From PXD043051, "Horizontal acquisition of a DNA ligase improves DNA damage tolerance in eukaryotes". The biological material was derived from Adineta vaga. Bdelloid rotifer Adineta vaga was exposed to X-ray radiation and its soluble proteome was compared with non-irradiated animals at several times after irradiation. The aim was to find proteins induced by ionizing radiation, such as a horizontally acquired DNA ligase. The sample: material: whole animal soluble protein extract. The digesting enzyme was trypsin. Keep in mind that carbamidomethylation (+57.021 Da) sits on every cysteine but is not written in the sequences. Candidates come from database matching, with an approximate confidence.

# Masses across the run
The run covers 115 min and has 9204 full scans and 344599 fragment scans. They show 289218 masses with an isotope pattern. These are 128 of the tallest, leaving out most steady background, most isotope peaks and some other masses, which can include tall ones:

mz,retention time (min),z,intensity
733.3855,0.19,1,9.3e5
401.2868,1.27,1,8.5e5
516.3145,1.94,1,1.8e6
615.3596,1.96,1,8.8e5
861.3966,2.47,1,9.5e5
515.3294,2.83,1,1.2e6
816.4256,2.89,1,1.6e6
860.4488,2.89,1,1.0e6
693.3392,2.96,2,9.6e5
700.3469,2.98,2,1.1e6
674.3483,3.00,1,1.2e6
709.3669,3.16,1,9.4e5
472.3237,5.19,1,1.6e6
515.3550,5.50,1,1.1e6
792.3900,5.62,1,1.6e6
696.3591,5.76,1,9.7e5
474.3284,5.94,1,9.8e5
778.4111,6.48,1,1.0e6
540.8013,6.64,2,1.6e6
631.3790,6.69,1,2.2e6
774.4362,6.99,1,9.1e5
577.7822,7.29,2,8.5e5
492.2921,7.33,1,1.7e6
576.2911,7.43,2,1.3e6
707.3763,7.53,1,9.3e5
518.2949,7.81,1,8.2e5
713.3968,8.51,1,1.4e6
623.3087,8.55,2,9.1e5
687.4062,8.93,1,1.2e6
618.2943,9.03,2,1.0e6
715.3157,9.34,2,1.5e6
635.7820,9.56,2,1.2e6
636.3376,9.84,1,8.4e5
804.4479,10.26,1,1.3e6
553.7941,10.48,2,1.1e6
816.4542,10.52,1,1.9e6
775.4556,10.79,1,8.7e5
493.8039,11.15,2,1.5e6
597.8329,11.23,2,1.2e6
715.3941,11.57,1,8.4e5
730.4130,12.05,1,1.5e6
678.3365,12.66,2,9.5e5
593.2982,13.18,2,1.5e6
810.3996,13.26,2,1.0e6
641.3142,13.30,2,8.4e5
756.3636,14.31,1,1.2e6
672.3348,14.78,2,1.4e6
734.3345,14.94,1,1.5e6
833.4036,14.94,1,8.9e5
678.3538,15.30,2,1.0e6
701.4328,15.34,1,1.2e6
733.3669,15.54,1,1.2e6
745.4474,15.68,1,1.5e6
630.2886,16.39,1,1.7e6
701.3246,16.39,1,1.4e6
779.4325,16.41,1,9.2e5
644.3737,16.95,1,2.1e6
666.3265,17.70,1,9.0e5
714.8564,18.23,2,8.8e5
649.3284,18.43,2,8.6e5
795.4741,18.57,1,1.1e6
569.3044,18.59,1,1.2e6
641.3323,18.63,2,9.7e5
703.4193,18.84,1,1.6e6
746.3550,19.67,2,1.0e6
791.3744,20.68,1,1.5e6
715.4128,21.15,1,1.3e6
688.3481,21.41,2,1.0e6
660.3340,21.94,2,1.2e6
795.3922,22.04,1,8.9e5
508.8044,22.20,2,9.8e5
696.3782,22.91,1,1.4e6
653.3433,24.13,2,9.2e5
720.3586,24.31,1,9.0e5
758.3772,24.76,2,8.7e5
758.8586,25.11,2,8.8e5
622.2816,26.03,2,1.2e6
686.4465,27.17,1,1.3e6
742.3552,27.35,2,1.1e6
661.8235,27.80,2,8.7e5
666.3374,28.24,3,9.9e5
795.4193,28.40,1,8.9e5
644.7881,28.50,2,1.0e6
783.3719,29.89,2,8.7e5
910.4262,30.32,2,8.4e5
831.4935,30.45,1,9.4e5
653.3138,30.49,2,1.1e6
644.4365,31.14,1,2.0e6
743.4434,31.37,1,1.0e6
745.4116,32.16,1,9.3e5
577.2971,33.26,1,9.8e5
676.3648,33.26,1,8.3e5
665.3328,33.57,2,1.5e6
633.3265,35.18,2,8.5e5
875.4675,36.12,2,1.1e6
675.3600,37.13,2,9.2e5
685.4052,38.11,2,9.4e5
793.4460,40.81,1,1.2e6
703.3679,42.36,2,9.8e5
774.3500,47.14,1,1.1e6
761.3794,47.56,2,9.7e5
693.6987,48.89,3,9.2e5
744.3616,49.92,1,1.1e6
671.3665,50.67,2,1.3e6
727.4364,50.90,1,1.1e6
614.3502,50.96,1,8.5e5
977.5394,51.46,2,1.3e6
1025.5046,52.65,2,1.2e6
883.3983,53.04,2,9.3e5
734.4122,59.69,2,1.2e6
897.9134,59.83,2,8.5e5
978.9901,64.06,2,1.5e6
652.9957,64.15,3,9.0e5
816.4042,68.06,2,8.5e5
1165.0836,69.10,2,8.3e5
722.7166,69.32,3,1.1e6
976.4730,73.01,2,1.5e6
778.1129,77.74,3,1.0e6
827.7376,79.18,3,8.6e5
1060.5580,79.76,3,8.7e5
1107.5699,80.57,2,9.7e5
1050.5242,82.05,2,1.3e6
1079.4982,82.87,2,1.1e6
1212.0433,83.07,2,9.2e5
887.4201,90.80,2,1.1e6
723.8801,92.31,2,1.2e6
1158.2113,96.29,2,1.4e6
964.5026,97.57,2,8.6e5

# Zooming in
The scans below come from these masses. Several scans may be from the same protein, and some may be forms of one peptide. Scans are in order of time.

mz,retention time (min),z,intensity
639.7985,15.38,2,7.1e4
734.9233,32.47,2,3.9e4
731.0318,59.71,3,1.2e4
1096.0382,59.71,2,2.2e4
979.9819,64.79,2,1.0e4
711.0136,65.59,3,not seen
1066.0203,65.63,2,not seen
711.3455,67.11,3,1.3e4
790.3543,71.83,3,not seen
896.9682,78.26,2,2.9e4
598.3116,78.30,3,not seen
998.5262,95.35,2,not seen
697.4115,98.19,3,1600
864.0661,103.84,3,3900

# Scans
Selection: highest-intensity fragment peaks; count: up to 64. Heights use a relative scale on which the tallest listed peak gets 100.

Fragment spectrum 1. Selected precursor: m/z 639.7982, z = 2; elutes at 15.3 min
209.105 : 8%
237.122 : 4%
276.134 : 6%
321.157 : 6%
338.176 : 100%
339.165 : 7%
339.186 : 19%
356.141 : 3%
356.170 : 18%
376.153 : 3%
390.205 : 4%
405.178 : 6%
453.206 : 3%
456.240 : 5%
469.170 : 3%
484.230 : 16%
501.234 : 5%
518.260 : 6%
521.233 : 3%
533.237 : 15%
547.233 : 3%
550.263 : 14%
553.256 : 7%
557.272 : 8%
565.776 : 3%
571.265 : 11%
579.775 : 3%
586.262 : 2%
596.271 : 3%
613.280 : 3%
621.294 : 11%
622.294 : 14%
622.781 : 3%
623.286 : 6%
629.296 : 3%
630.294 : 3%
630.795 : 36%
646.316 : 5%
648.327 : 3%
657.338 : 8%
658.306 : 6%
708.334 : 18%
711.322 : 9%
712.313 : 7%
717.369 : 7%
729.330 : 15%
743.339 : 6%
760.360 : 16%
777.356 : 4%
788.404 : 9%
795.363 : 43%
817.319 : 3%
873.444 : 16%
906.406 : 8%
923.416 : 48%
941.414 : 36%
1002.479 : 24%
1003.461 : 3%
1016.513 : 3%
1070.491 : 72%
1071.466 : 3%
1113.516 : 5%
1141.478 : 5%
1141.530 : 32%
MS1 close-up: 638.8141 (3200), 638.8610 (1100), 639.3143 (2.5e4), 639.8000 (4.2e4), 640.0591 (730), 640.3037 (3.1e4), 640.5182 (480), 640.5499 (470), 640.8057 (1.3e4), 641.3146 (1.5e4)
Annotated peaks:
y2 +YR	338.176
y3 +D	453.206
y4 +P	550.263
y5 +A	621.294
y6 +S	708.334
y7 +S	795.363
y8 +Q	923.416
y9 +F	1070.491
y10 +A	1141.530
b2 +HA	209.105
b3 +F	356.170
b4 +Q	484.230
b5 +S	571.265
b6 +S	658.306
b7 +A	729.330
b9 +PD	941.414
y2-NH3	321.157
y4-NH3	533.237
y7-H2O	777.356
y8-NH3	906.406
b5-H2O	553.256
b7-H2O	711.322
b7-NH3	712.313
b8-NH3 2+	405.178
prec-H2O 2+	630.795
internal FQ	276.134
internal PDY	376.153
ID: HAFQSSAPDYR 0.99
Protein: Aromatic-L-amino-acid decarboxylase (EDS130_LOCUS2416, A0A813PNT5, Adineta ricciae)

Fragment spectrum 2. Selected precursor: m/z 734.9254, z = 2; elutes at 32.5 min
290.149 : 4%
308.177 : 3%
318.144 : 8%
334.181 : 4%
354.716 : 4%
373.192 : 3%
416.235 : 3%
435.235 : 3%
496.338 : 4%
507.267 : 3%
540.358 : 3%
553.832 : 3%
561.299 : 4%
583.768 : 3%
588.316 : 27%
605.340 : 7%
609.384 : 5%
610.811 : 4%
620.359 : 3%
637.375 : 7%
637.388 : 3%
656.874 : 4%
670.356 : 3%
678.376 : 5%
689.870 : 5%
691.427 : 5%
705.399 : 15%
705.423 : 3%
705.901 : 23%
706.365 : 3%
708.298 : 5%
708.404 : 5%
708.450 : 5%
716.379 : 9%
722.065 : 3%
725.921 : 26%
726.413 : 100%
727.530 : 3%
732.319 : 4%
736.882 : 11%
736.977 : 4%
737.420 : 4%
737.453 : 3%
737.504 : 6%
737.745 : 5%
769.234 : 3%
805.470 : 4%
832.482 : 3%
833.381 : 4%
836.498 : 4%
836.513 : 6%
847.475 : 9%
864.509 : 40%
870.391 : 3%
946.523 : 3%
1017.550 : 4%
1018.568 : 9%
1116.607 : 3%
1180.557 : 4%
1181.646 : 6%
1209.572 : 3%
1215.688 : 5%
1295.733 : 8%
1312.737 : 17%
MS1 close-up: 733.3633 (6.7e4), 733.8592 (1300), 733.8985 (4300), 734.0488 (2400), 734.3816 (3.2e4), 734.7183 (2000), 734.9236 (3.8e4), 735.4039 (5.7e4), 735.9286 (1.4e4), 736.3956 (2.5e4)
Annotated peaks:
y5	605.340
y7 +VQ	832.482
y8 +N	946.523
y9 +A	1017.550
y10 +V	1116.607
y11 +V	1215.688
y12 +P	1312.737
y12 2+	656.874
b6	637.375
b8 +VQ	864.509
b10 +PG	1018.568
b11 +Y	1181.646
y5-NH3	588.316
y6-NH3	716.379
y12-NH3	1295.733
b6-NH3	620.359
b8-NH3	847.475
a6	609.384
a8	836.513
prec-H2O 2+	725.921
prec-NH3 2+	726.413
internal PGY	318.144
ID: RPVVANVQPGYLR 0.99
Protein: a variant or close relative of Aromatic-L-amino-acid decarboxylase (EDS130_LOCUS2416, A0A813PNT5, Adineta ricciae)

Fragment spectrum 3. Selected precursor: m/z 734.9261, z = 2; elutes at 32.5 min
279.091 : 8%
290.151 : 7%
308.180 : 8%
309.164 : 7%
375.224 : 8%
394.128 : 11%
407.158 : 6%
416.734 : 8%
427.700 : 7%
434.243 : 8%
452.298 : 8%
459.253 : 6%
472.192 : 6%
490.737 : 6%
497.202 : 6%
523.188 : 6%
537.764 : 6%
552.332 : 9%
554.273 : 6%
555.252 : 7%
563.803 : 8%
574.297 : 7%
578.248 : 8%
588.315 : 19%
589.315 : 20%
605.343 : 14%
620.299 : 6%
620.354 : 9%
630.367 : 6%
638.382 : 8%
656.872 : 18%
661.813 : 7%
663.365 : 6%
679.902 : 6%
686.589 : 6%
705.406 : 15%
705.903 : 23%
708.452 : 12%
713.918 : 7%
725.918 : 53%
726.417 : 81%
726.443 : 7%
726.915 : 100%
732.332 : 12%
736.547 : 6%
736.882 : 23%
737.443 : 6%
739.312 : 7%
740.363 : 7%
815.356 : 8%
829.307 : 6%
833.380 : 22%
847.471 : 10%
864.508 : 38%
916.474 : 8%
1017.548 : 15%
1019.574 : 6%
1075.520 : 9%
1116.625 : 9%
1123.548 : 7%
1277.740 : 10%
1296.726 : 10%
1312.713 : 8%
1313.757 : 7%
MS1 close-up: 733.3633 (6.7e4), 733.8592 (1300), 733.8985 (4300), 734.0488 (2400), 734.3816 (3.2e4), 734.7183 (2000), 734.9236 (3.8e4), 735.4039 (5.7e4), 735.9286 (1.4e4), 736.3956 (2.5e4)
Same precursor as scan 2 and at about the same time. Shared peaks include that scan's b8, y5, y9, y10, y12 and y12 2+.
Annotated peaks:
y5	605.343
y7 2+ +VQ	416.734
y9 +AN	1017.548
y10 +V	1116.625
y12 +PV	1312.713
y12 2+	656.872
b4	452.298
b8	864.508
y3-NH3	434.243
y5-NH3	588.315
b6-NH3	620.354
b8-NH3	847.471
prec-H2O 2+	725.918
prec-NH3 2+	726.417
prec-NH3 2+ M+1	726.915
ID: RPVVANVQPGYLR 0.90
Protein: a variant or close relative of Aromatic-L-amino-acid decarboxylase (EDS130_LOCUS2416, A0A813PNT5, Adineta ricciae)

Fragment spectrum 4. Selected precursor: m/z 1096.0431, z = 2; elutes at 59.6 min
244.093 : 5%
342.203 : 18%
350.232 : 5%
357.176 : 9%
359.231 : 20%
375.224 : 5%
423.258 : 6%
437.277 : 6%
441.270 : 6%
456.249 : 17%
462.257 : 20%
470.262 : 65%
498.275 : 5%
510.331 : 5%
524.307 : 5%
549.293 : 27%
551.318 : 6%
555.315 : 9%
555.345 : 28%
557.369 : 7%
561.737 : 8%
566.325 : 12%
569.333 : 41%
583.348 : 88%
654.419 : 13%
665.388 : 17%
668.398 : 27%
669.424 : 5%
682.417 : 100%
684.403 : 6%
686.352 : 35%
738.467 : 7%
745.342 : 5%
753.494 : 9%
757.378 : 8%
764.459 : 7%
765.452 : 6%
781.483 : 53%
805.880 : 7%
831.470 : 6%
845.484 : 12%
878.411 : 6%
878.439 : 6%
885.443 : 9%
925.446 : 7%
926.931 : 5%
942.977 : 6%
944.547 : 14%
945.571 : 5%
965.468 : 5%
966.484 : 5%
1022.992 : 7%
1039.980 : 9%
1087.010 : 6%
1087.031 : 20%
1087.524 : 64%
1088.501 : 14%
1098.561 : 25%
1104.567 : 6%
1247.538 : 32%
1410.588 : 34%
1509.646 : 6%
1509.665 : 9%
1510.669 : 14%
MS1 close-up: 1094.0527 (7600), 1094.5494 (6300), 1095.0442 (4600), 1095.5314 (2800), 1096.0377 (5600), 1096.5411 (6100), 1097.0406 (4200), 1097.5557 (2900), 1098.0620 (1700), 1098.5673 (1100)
Annotated peaks: none made
ID: no peptide assigned

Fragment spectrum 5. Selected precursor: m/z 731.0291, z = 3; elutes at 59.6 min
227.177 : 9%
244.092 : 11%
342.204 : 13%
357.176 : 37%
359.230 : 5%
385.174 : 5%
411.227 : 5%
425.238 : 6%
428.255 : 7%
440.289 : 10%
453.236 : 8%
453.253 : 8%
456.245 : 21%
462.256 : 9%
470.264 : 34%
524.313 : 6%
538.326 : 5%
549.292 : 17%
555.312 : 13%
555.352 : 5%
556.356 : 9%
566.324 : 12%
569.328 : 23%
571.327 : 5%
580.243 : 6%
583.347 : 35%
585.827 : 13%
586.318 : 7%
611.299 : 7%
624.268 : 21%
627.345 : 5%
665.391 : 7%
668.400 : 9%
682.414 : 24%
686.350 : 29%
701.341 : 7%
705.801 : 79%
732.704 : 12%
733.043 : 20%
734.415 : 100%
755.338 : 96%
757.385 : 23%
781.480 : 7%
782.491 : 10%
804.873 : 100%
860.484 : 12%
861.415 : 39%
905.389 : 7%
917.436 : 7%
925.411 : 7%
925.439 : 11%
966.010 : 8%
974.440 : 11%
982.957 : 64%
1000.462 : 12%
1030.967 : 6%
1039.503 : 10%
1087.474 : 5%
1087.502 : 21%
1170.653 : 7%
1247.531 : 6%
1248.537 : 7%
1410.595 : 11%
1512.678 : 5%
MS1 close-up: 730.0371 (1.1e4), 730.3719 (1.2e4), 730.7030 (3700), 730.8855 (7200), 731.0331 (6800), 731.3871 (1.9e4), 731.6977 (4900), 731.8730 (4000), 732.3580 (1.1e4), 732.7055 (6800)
Annotated peaks: none made
ID: unassigned

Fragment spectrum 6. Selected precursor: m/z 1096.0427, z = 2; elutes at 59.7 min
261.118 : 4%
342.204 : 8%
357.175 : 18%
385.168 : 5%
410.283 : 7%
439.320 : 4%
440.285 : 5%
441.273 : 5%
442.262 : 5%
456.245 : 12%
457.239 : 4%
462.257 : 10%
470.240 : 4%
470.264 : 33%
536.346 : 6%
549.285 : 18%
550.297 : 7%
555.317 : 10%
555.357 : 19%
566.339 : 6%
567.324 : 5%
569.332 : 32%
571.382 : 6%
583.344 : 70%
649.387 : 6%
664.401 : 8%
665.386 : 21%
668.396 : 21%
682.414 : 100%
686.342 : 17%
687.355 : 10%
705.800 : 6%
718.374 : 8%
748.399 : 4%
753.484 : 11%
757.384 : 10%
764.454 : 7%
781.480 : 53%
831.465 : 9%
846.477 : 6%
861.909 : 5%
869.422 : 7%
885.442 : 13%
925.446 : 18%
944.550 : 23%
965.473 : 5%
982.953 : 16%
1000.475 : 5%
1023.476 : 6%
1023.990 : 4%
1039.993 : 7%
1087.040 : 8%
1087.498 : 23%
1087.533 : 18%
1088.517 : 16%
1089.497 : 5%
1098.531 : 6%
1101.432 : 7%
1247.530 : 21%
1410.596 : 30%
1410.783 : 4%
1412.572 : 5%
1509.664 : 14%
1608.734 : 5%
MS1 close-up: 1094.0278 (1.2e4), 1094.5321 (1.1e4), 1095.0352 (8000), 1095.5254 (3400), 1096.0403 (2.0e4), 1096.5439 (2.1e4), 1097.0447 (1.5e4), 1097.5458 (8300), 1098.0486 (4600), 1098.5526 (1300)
Annotated peaks: none made
ID: none found

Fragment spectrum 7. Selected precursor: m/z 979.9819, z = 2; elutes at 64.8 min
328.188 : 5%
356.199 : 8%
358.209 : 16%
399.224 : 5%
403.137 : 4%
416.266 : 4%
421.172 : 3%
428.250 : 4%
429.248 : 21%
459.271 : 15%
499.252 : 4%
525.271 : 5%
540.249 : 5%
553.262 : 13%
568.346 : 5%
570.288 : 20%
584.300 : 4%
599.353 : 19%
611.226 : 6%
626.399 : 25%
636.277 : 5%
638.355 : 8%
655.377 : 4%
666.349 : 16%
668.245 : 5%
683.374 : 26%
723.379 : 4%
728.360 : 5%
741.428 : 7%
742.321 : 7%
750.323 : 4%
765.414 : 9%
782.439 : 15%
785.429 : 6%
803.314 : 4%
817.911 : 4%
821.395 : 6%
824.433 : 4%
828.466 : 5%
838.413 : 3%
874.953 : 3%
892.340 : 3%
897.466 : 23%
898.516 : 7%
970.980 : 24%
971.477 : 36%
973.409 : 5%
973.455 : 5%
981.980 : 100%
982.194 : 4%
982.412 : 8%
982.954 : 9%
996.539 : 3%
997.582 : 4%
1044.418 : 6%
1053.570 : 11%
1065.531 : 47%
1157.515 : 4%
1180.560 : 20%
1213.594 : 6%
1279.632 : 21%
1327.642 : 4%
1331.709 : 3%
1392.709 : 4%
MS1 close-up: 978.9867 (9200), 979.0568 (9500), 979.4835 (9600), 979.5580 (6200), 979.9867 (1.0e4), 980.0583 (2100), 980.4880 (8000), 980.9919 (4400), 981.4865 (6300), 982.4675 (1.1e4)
Annotated peaks:
y3 +PNK	358.209
y4 +A	429.248
y6 +GI	599.353
y7 +W	785.429
y8 +L	898.516
y9 +V	997.582
y12 +GYN	1331.709
y12 2+	666.349
b5-NH3	611.226
b6-NH3	668.245
b9-NH3	1044.418
b10-NH3	1157.515
prec-H2O 2+	970.980
prec-NH3 2+	971.477
internal NCQ	403.137
ID: QPNCQGYNVLWGIAPNK 0.90
Protein: Possible xylosidase/arabinosidase-like protein (B3G489, Adineta vaga)

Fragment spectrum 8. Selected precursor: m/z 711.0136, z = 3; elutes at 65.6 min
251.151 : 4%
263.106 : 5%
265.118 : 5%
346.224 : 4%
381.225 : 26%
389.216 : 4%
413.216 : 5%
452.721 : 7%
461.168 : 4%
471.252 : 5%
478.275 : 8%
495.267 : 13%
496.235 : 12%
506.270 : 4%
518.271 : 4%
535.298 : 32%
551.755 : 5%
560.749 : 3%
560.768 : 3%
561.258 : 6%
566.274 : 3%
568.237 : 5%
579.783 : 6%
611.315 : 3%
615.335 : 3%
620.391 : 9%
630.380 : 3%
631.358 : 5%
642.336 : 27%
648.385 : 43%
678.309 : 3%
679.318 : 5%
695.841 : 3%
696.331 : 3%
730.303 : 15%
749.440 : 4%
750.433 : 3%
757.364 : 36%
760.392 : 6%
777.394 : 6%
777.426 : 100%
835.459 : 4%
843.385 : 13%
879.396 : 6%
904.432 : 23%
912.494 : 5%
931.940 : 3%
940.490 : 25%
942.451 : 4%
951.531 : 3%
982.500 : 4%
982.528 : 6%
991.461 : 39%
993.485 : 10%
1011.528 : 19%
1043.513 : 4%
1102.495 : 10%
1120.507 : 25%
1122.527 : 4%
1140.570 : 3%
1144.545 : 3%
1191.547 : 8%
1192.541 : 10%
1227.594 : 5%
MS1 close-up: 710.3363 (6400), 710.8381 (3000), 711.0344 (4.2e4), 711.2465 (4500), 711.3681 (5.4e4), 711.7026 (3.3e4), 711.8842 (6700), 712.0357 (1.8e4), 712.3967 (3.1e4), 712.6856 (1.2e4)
Annotated peaks:
y3 +PHK	381.225
y4 +N	495.267
y5 +F	642.336
y6 +D	757.364
y7 +F	904.432
y7 2+	452.721
y8 +S	991.461
y8 2+	496.235
y9 +E	1120.507
y10 +A	1191.547
b2 +HL	251.151
b4 +LN	478.275
b5 +G	535.298
b6 +I	648.385
b7 +E	777.426
b7 2+	389.216
b8 +Y	940.490
b9 +A	1011.528
b9 2+	506.270
b10 +E	1140.570
b11 +S	1227.594
y9-H2O	1102.495
y9-H2O 2+	551.755
y16-H2O 2+	931.940
b3-H2O	346.224
b5-NH3	518.271
b6-H2O	630.380
b6-NH3	631.358
b7-NH3	760.392
b12-NH3 2+	679.318
a6	620.391
a8	912.494
y10 M+1	1192.541
ID: HLLNGIEYAESFDFNPHK 0.99
Protein: Aromatic-L-amino-acid decarboxylase (EDS130_LOCUS2416, A0A813PNT5, Adineta ricciae)

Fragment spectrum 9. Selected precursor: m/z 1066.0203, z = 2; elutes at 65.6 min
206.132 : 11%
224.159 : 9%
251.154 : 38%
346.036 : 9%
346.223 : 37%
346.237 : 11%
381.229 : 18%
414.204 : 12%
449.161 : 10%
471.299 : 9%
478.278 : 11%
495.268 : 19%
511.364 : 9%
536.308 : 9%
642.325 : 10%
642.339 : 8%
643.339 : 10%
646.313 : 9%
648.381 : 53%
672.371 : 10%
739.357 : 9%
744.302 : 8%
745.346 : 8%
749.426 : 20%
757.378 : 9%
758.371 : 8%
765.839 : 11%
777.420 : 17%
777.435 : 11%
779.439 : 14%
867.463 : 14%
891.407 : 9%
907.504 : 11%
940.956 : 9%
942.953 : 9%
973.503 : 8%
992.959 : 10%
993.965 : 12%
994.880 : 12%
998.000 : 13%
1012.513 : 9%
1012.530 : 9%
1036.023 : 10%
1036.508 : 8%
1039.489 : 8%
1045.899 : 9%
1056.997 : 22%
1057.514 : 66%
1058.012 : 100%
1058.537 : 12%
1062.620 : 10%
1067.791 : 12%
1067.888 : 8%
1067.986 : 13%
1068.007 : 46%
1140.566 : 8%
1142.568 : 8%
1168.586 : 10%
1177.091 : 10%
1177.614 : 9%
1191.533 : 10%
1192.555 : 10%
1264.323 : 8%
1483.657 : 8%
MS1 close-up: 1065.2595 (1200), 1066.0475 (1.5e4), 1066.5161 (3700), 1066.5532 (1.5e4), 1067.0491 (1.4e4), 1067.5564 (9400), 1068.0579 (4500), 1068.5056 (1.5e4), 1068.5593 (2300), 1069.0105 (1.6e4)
Same neutral mass as scan 8, at another charge and at about the same time. Recurring here: that scan's b4, b6, b7, b10, y3, y4, y5 and y10.
Annotated peaks:
y3 +PHK	381.229
y4 +N	495.268
y5 +F	642.339
y10	1191.533
y12 +EY	1483.657
y16 2+	940.956
b2 +HL	251.154
b4 +LN	478.278
b6 +GI	648.381
b7 +E	777.420
b10 +YAE	1140.566
b13 2+ +SFD	745.346
b17 2+	992.959
y6-H2O	739.357
b3-H2O	346.223
a7	749.426
prec-H2O 2+	1056.997
prec-NH3 2+	1057.514
prec-NH3 2+ M+1	1058.012
ID: HLLNGIEYAESFDFNPHK 0.99
Protein: Aromatic-L-amino-acid decarboxylase (EDS130_LOCUS2416, A0A813PNT5, Adineta ricciae)

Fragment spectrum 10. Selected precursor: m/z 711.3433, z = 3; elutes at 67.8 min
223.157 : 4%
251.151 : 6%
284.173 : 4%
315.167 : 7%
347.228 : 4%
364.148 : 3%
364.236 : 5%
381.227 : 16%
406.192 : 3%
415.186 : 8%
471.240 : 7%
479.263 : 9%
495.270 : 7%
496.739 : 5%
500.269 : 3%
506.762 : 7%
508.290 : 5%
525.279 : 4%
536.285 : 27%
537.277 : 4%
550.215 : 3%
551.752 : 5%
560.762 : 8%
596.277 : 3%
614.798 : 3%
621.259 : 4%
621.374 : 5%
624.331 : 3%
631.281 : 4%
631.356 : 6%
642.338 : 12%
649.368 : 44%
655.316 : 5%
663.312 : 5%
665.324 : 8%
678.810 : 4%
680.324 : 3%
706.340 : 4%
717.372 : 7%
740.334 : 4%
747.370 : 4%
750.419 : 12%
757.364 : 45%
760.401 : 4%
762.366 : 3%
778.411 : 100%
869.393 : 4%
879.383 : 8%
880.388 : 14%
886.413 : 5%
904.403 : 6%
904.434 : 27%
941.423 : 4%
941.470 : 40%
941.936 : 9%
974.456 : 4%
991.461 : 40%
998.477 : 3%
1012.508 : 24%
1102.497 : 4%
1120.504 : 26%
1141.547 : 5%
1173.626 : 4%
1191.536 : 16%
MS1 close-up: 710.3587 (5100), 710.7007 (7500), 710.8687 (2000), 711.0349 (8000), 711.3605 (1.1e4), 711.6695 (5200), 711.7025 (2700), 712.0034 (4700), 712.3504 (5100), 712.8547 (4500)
Against scan 9, this peptide measures about 0.98 Da heavier. Recurring here: that scan's b2, y3, y4, y5 and y10. Shifted by that mass: that scan's b4 to 479.263, b6 to 649.368, b7 to 778.411, b10 to 1141.547.
Annotated peaks:
y2 +HK	284.173
y3 +P	381.227
y4 +N	495.270
y5 +F	642.338
y6 +D	757.364
y7 +F	904.434
y8 +S	991.461
y9 +E	1120.504
y9 2+	560.762
y10 +A	1191.536
y10 2+	596.277
y16 2+	941.423
b2 +HL	251.151
b3 +L	364.236
b4 +N[Deamidated]	479.263
b5 +G	536.285
b6 +I	649.368
b7 +E	778.411
b8 +Y	941.470
b8 2+	471.240
b9 +A	1012.508
b9 2+	506.762
b10 +E	1141.547
b11 2+ +S	614.798
y6-NH3	740.334
y7-H2O	886.413
y8-NH3	974.456
y9-H2O	1102.497
y9-H2O 2+	551.752
b6-H2O	631.356
b7-H2O	760.401
a2	223.157
a5	508.290
a6	621.374
a7	750.419
internal N[Deamidated]GIE	415.186
ID: HLLN[Deamidated]GIEYAESFDFNPHK 0.99
Protein: Aromatic-L-amino-acid decarboxylase (EDS130_LOCUS2416, A0A813PNT5, Adineta ricciae)

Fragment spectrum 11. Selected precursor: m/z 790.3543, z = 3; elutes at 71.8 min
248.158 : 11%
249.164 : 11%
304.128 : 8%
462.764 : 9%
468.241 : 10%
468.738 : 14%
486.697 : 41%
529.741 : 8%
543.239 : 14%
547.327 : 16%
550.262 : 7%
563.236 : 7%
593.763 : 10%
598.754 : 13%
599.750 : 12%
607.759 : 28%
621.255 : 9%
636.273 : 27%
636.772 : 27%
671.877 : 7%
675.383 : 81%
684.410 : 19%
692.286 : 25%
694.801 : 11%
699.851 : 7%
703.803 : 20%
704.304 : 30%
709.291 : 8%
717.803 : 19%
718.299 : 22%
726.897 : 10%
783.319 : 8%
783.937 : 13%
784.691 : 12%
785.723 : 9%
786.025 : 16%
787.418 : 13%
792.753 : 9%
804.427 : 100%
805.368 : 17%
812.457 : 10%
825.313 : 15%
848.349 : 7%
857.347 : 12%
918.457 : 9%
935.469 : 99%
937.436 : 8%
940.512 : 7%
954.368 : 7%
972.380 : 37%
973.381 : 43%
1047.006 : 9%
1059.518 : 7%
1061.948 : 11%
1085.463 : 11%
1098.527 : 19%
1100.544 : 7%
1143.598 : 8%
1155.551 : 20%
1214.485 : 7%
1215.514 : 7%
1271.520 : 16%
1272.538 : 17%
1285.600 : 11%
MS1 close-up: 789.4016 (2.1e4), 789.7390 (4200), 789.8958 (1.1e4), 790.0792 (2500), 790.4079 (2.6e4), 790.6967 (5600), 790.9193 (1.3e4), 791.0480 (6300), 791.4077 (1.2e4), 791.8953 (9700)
Annotated peaks:
y2 +TK	248.158
y4 +WL	547.327
y6 +GA	675.383
y7 +E	804.427
y8 +M	935.469
y8 2+	468.241
y9 +Y	1098.527
y10 +G	1155.551
b8	857.347
b9 +D	972.380
b9 2+	486.697
b10 +I	1085.463
b10 2+	543.239
b11 +E	1214.485
b11 2+	607.759
b12 +G	1271.520
b12 2+	636.273
b13 2+ +Y	717.803
b14 2+ +M	783.319
y8-NH3	918.457
b9-H2O	954.368
b11-H2O 2+	598.754
b13-NH3 2+	709.291
prec-NH3 3+	784.691
b12 2+ M+1	636.772
b13 2+ M+1	718.299
b9 M+1	973.381
ID: FGENHGNTDIEGYMEGAWLTK 0.99
Protein: Possible xylosidase/arabinosidase-like protein (B3G489, Adineta vaga)

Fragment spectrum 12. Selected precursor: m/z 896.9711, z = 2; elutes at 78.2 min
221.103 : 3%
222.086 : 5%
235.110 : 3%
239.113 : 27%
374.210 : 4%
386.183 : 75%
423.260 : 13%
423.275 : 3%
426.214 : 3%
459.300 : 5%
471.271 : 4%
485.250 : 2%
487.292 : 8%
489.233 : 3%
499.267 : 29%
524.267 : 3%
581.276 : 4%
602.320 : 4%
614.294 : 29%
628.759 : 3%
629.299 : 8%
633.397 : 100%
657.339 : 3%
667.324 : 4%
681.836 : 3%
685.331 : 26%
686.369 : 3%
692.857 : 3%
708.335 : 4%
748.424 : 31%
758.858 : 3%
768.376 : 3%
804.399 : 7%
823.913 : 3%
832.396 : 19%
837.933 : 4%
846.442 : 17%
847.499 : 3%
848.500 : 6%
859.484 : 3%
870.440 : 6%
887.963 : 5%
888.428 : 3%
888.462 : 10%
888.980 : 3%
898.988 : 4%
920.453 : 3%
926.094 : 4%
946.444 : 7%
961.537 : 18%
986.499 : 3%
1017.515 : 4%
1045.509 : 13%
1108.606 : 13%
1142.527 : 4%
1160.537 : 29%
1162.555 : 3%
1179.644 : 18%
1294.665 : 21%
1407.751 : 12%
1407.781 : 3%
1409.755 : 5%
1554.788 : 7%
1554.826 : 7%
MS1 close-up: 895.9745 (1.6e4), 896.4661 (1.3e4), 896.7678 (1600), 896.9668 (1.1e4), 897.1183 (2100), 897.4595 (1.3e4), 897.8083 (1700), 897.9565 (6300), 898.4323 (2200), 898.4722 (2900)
Annotated peaks:
y3 +YLK	423.260
y5 +PL	633.397
y6 +D	748.424
y7 +V	847.499
y8 +N	961.537
y9 +F	1108.606
y10 +A	1179.644
y11 +D	1294.665
y12 +I	1407.751
y13 +F	1554.826
y14 2+ +H	846.442
b2 +TH	239.113
b3 +F	386.183
b4 +I	499.267
b5 +D	614.294
b6 +A	685.331
b7 +F	832.396
b8 +N	946.444
b9 +V	1045.509
b10 +D	1160.537
b11 2+ +P	629.299
b14 2+ +LYL	823.913
y14-NH3 2+	837.933
b2-H2O	221.103
b6-H2O	667.324
b10-H2O	1142.527
b13-NH3 2+	758.858
a4	471.271
a6	657.339
a7	804.399
a9	1017.515
prec-H2O 2+	887.963
prec-NH3 2+	888.462
internal PLY	374.210
internal PLYL	487.292
internal DPLY	489.233
ID: THFIDAFNVDPLYLK 0.99
Protein: a variant or close relative of Aromatic-L-amino-acid decarboxylase (EDS130_LOCUS2416, A0A813PNT5, Adineta ricciae)

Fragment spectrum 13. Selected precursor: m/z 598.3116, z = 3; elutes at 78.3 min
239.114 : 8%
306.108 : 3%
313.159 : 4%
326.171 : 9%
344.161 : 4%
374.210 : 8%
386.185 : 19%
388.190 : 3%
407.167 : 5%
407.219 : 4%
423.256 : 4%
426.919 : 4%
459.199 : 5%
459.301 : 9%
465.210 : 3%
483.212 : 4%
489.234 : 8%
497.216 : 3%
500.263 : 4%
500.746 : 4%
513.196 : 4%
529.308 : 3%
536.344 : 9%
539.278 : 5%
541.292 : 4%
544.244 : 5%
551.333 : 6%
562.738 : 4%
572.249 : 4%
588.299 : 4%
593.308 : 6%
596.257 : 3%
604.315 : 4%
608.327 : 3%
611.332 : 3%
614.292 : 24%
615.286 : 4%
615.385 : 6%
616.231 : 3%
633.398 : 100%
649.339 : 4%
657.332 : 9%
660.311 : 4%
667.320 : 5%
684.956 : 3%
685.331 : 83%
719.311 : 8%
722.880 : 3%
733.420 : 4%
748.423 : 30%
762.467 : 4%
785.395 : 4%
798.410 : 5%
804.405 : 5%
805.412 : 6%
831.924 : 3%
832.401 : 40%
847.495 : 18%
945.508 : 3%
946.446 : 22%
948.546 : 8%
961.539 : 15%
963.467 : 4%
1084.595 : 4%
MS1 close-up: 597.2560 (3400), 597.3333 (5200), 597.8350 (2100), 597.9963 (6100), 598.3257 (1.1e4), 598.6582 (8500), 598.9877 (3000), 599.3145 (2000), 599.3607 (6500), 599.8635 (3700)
Same neutral mass as scan 12, in a different charge state and at about the same time. Recurring here: scan 12's b6, b7, b8, y3, y5, y6, y7 and y8.
Annotated peaks:
y3 +YLK	423.256
y4 +L	536.344
y5 +P	633.398
y6 +D	748.423
y7 +V	847.495
y8 +N	961.539
b2 +TH	239.114
b3 +F	386.185
b5 +ID	614.292
b6 +A	685.331
b7 +F	832.401
b8 +N	946.446
b6-H2O	667.320
b8-NH3 2+	465.210
a6	657.332
a7	804.405
internal DPL	326.171
internal PLY	374.210
internal DPLY	489.234
ID: THFIDAFNVDPLYLK 0.99
Protein: a variant or close relative of Aromatic-L-amino-acid decarboxylase (EDS130_LOCUS2416, A0A813PNT5, Adineta ricciae)

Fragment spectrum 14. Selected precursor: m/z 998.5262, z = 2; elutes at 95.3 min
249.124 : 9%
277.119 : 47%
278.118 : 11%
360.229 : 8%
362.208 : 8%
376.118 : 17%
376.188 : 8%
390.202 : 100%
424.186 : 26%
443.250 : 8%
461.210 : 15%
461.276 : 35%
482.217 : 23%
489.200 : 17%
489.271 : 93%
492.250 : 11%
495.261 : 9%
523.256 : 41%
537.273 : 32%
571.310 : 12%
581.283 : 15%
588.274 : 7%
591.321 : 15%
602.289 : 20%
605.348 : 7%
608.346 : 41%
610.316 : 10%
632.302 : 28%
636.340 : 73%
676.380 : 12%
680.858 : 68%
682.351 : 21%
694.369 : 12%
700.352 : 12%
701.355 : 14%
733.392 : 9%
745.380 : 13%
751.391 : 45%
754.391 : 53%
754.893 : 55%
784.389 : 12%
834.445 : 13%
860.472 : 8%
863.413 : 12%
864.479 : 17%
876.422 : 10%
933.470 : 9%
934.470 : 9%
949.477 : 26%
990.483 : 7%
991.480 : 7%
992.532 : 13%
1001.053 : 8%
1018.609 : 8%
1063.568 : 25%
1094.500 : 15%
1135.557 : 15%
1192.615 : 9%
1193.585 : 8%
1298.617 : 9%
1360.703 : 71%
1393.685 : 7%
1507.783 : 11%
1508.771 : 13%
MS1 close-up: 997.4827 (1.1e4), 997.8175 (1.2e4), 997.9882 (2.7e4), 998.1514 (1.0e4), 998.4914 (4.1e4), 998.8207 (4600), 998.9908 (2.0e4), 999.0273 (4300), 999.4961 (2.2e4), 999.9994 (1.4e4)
Annotated peaks:
y3 +CFR	482.217
y4 +V	581.283
y5 +L	694.369
y6 +G	751.391
y7 +L	864.479
y8 +Q	992.532
y10 +AE	1192.615
y12 +PA	1360.703
y12 2+	680.858
y13 +F	1507.783
y13 2+	754.391
y15 2+ +IV	860.472
b2 +FE	277.119
b3 +I	390.202
b4 +V	489.271
b5 +F	636.340
b6 +P	733.392
y13-H2O 2+	745.380
a2	249.124
a3	362.208
a4	461.276
a5	608.346
internal IVF	360.229
internal PAAEQL	610.316
y13 2+ M+1	754.893
ID: FEIVFPAAEQLGLVCFR 0.90 / FEIVFPAEAQLGLVCFR 0.05
Protein: Aromatic-L-amino-acid decarboxylase (EDS130_LOCUS2416, A0A813PNT5, Adineta ricciae)
Another precursor seems to contribute: VTIEGAEYWDSAASLMVR (2+), giving b4 443.250, b6 571.310, y5 605.348, y6 676.380, b7 700.352, y8 834.445, b8 863.413, y9 949.477, y10 1135.557, y11 1298.617

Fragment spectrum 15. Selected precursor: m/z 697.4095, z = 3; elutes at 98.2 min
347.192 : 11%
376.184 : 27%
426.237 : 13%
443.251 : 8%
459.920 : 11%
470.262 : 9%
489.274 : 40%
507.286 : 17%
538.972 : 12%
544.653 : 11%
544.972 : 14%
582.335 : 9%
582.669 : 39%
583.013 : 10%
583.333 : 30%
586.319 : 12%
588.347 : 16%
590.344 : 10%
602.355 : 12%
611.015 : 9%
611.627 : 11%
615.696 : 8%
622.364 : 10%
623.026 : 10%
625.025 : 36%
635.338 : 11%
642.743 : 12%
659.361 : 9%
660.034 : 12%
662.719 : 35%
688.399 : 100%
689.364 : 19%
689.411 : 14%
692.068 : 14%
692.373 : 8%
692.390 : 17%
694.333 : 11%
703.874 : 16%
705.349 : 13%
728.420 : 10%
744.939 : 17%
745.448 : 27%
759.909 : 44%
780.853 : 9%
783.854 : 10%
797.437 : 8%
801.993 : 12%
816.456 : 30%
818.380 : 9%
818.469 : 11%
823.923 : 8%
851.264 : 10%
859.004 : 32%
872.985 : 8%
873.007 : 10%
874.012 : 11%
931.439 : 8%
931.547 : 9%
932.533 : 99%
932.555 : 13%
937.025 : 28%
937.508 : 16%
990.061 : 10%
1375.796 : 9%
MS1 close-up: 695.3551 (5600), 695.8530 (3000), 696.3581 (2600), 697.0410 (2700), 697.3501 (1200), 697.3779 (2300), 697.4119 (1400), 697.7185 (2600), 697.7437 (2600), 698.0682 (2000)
Annotated peaks:
y5	590.344
y7 +VE	818.469
y8 +L	931.547
y10 2+ +PH	583.333
y12 +PL	1375.796
y12 2+	688.399
y13 2+ +L	744.939
y15 2+ +DL	859.004
y16 2+ +F	932.533
b4	489.274
b5 +L	602.355
internal LFD	376.184
internal LVEQ	470.262
ID: ILFDLLPLPHLVEQLTTK 0.98
Protein: Uncharacterized protein (VCS650_LOCUS3513, A0A813RYF6, Adineta steineri)

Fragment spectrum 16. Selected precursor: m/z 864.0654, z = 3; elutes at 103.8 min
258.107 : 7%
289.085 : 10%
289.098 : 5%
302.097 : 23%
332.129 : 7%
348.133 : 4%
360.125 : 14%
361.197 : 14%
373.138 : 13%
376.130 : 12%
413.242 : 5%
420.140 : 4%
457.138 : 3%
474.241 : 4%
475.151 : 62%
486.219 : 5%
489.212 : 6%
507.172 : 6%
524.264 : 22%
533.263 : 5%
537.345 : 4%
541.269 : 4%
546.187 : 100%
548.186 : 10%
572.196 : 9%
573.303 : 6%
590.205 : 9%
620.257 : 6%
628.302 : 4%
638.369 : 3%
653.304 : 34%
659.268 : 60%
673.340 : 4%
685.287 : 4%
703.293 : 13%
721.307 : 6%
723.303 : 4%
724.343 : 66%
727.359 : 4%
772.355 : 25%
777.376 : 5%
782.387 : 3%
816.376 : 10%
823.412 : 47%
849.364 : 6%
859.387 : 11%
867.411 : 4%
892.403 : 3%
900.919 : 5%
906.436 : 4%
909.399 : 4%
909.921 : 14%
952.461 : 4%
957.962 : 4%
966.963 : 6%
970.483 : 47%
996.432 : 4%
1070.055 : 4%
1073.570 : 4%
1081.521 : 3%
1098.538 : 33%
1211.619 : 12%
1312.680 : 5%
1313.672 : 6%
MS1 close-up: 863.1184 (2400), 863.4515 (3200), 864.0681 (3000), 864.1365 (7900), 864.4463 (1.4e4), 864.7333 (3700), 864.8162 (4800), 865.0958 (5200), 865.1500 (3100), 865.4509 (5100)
Annotated peaks:
y2 +WR	361.197
y3 +Y	524.264
y4 +E	653.304
y5 +A	724.343
y6 +V	823.412
y7 +F	970.483
y8 +Q	1098.538
y9 +L	1211.619
y10 +T	1312.680
y15 2+	909.921
b2 +[Acetyl]-MD	289.085
b3 +A	360.125
b4 +D	475.151
b5 +A	546.187
b6 +L	659.268
b7 +I	772.355
b8 +S	859.387
y7-H2O	952.461
y8-NH3	1081.521
y13-H2O 2+	777.376
y15-H2O 2+	900.919
y16-NH3 2+	957.962
b4-H2O	457.138
a3	332.129
internal ADA	258.107
internal CGA	289.098
internal DAD	302.097
internal DADA	373.138
internal SCGA	376.130
internal DALI	413.242
internal CGAM	420.140
internal LISC	474.241
y10 M+1	1313.672
ID: [Acetyl]-MDADALISCGAMTLQFVAEYWR 0.99
Protein: Aromatic-L-amino-acid decarboxylase (EDS130_LOCUS2416, A0A813PNT5, Adineta ricciae)

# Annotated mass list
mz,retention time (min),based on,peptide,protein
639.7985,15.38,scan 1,HAFQSSAPDYR,Aromatic-L-amino-acid decarboxylase (A0A813PNT5)
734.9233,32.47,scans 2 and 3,RPVVANVQPGYLR,a variant or close relative of Aromatic-L-amino-acid decarboxylase (A0A813PNT5)
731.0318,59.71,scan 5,no label,-
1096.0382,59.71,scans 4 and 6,no label,-
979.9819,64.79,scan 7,QPNCQGYNVLWGIAPNK,Possible xylosidase/arabinosidase-like protein (B3G489)
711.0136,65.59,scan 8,HLLNGIEYAESFDFNPHK,Aromatic-L-amino-acid decarboxylase (A0A813PNT5)
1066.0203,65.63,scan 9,HLLNGIEYAESFDFNPHK,Aromatic-L-amino-acid decarboxylase (A0A813PNT5)
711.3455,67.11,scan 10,HLLN[Deamidated]GIEYAESFDFNPHK,Aromatic-L-amino-acid decarboxylase (A0A813PNT5)
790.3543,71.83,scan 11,FGENHGNTDIEGYMEGAWLTK,Possible xylosidase/arabinosidase-like protein (B3G489)
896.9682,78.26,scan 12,THFIDAFNVDPLYLK,a variant or close relative of Aromatic-L-amino-acid decarboxylase (A0A813PNT5)
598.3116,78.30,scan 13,THFIDAFNVDPLYLK,a variant or close relative of Aromatic-L-amino-acid decarboxylase (A0A813PNT5)
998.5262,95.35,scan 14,FEIVFPAAEQLGLVCFR,Aromatic-L-amino-acid decarboxylase (A0A813PNT5)
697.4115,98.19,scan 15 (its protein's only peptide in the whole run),ILFDLLPLPHLVEQLTTK,Uncharacterized protein (A0A813RYF6) (rests on one peptide)
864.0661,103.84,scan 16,[Acetyl]-MDADALISCGAMTLQFVAEYWR,Aromatic-L-amino-acid decarboxylase (A0A813PNT5)

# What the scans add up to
- Scans 1, 2, 3, 8, 9, 10, 12, 13, 14 and 16: 6 peptides of Aromatic-L-amino-acid decarboxylase (EDS130_LOCUS2416, A0A813PNT5, Adineta ricciae) or of its close relatives.
- Scans 7 and 11: 2 peptides of Possible xylosidase/arabinosidase-like protein (B3G489, Adineta vaga). These scans cover residues 200-220 and 512-528 of its 574 residues.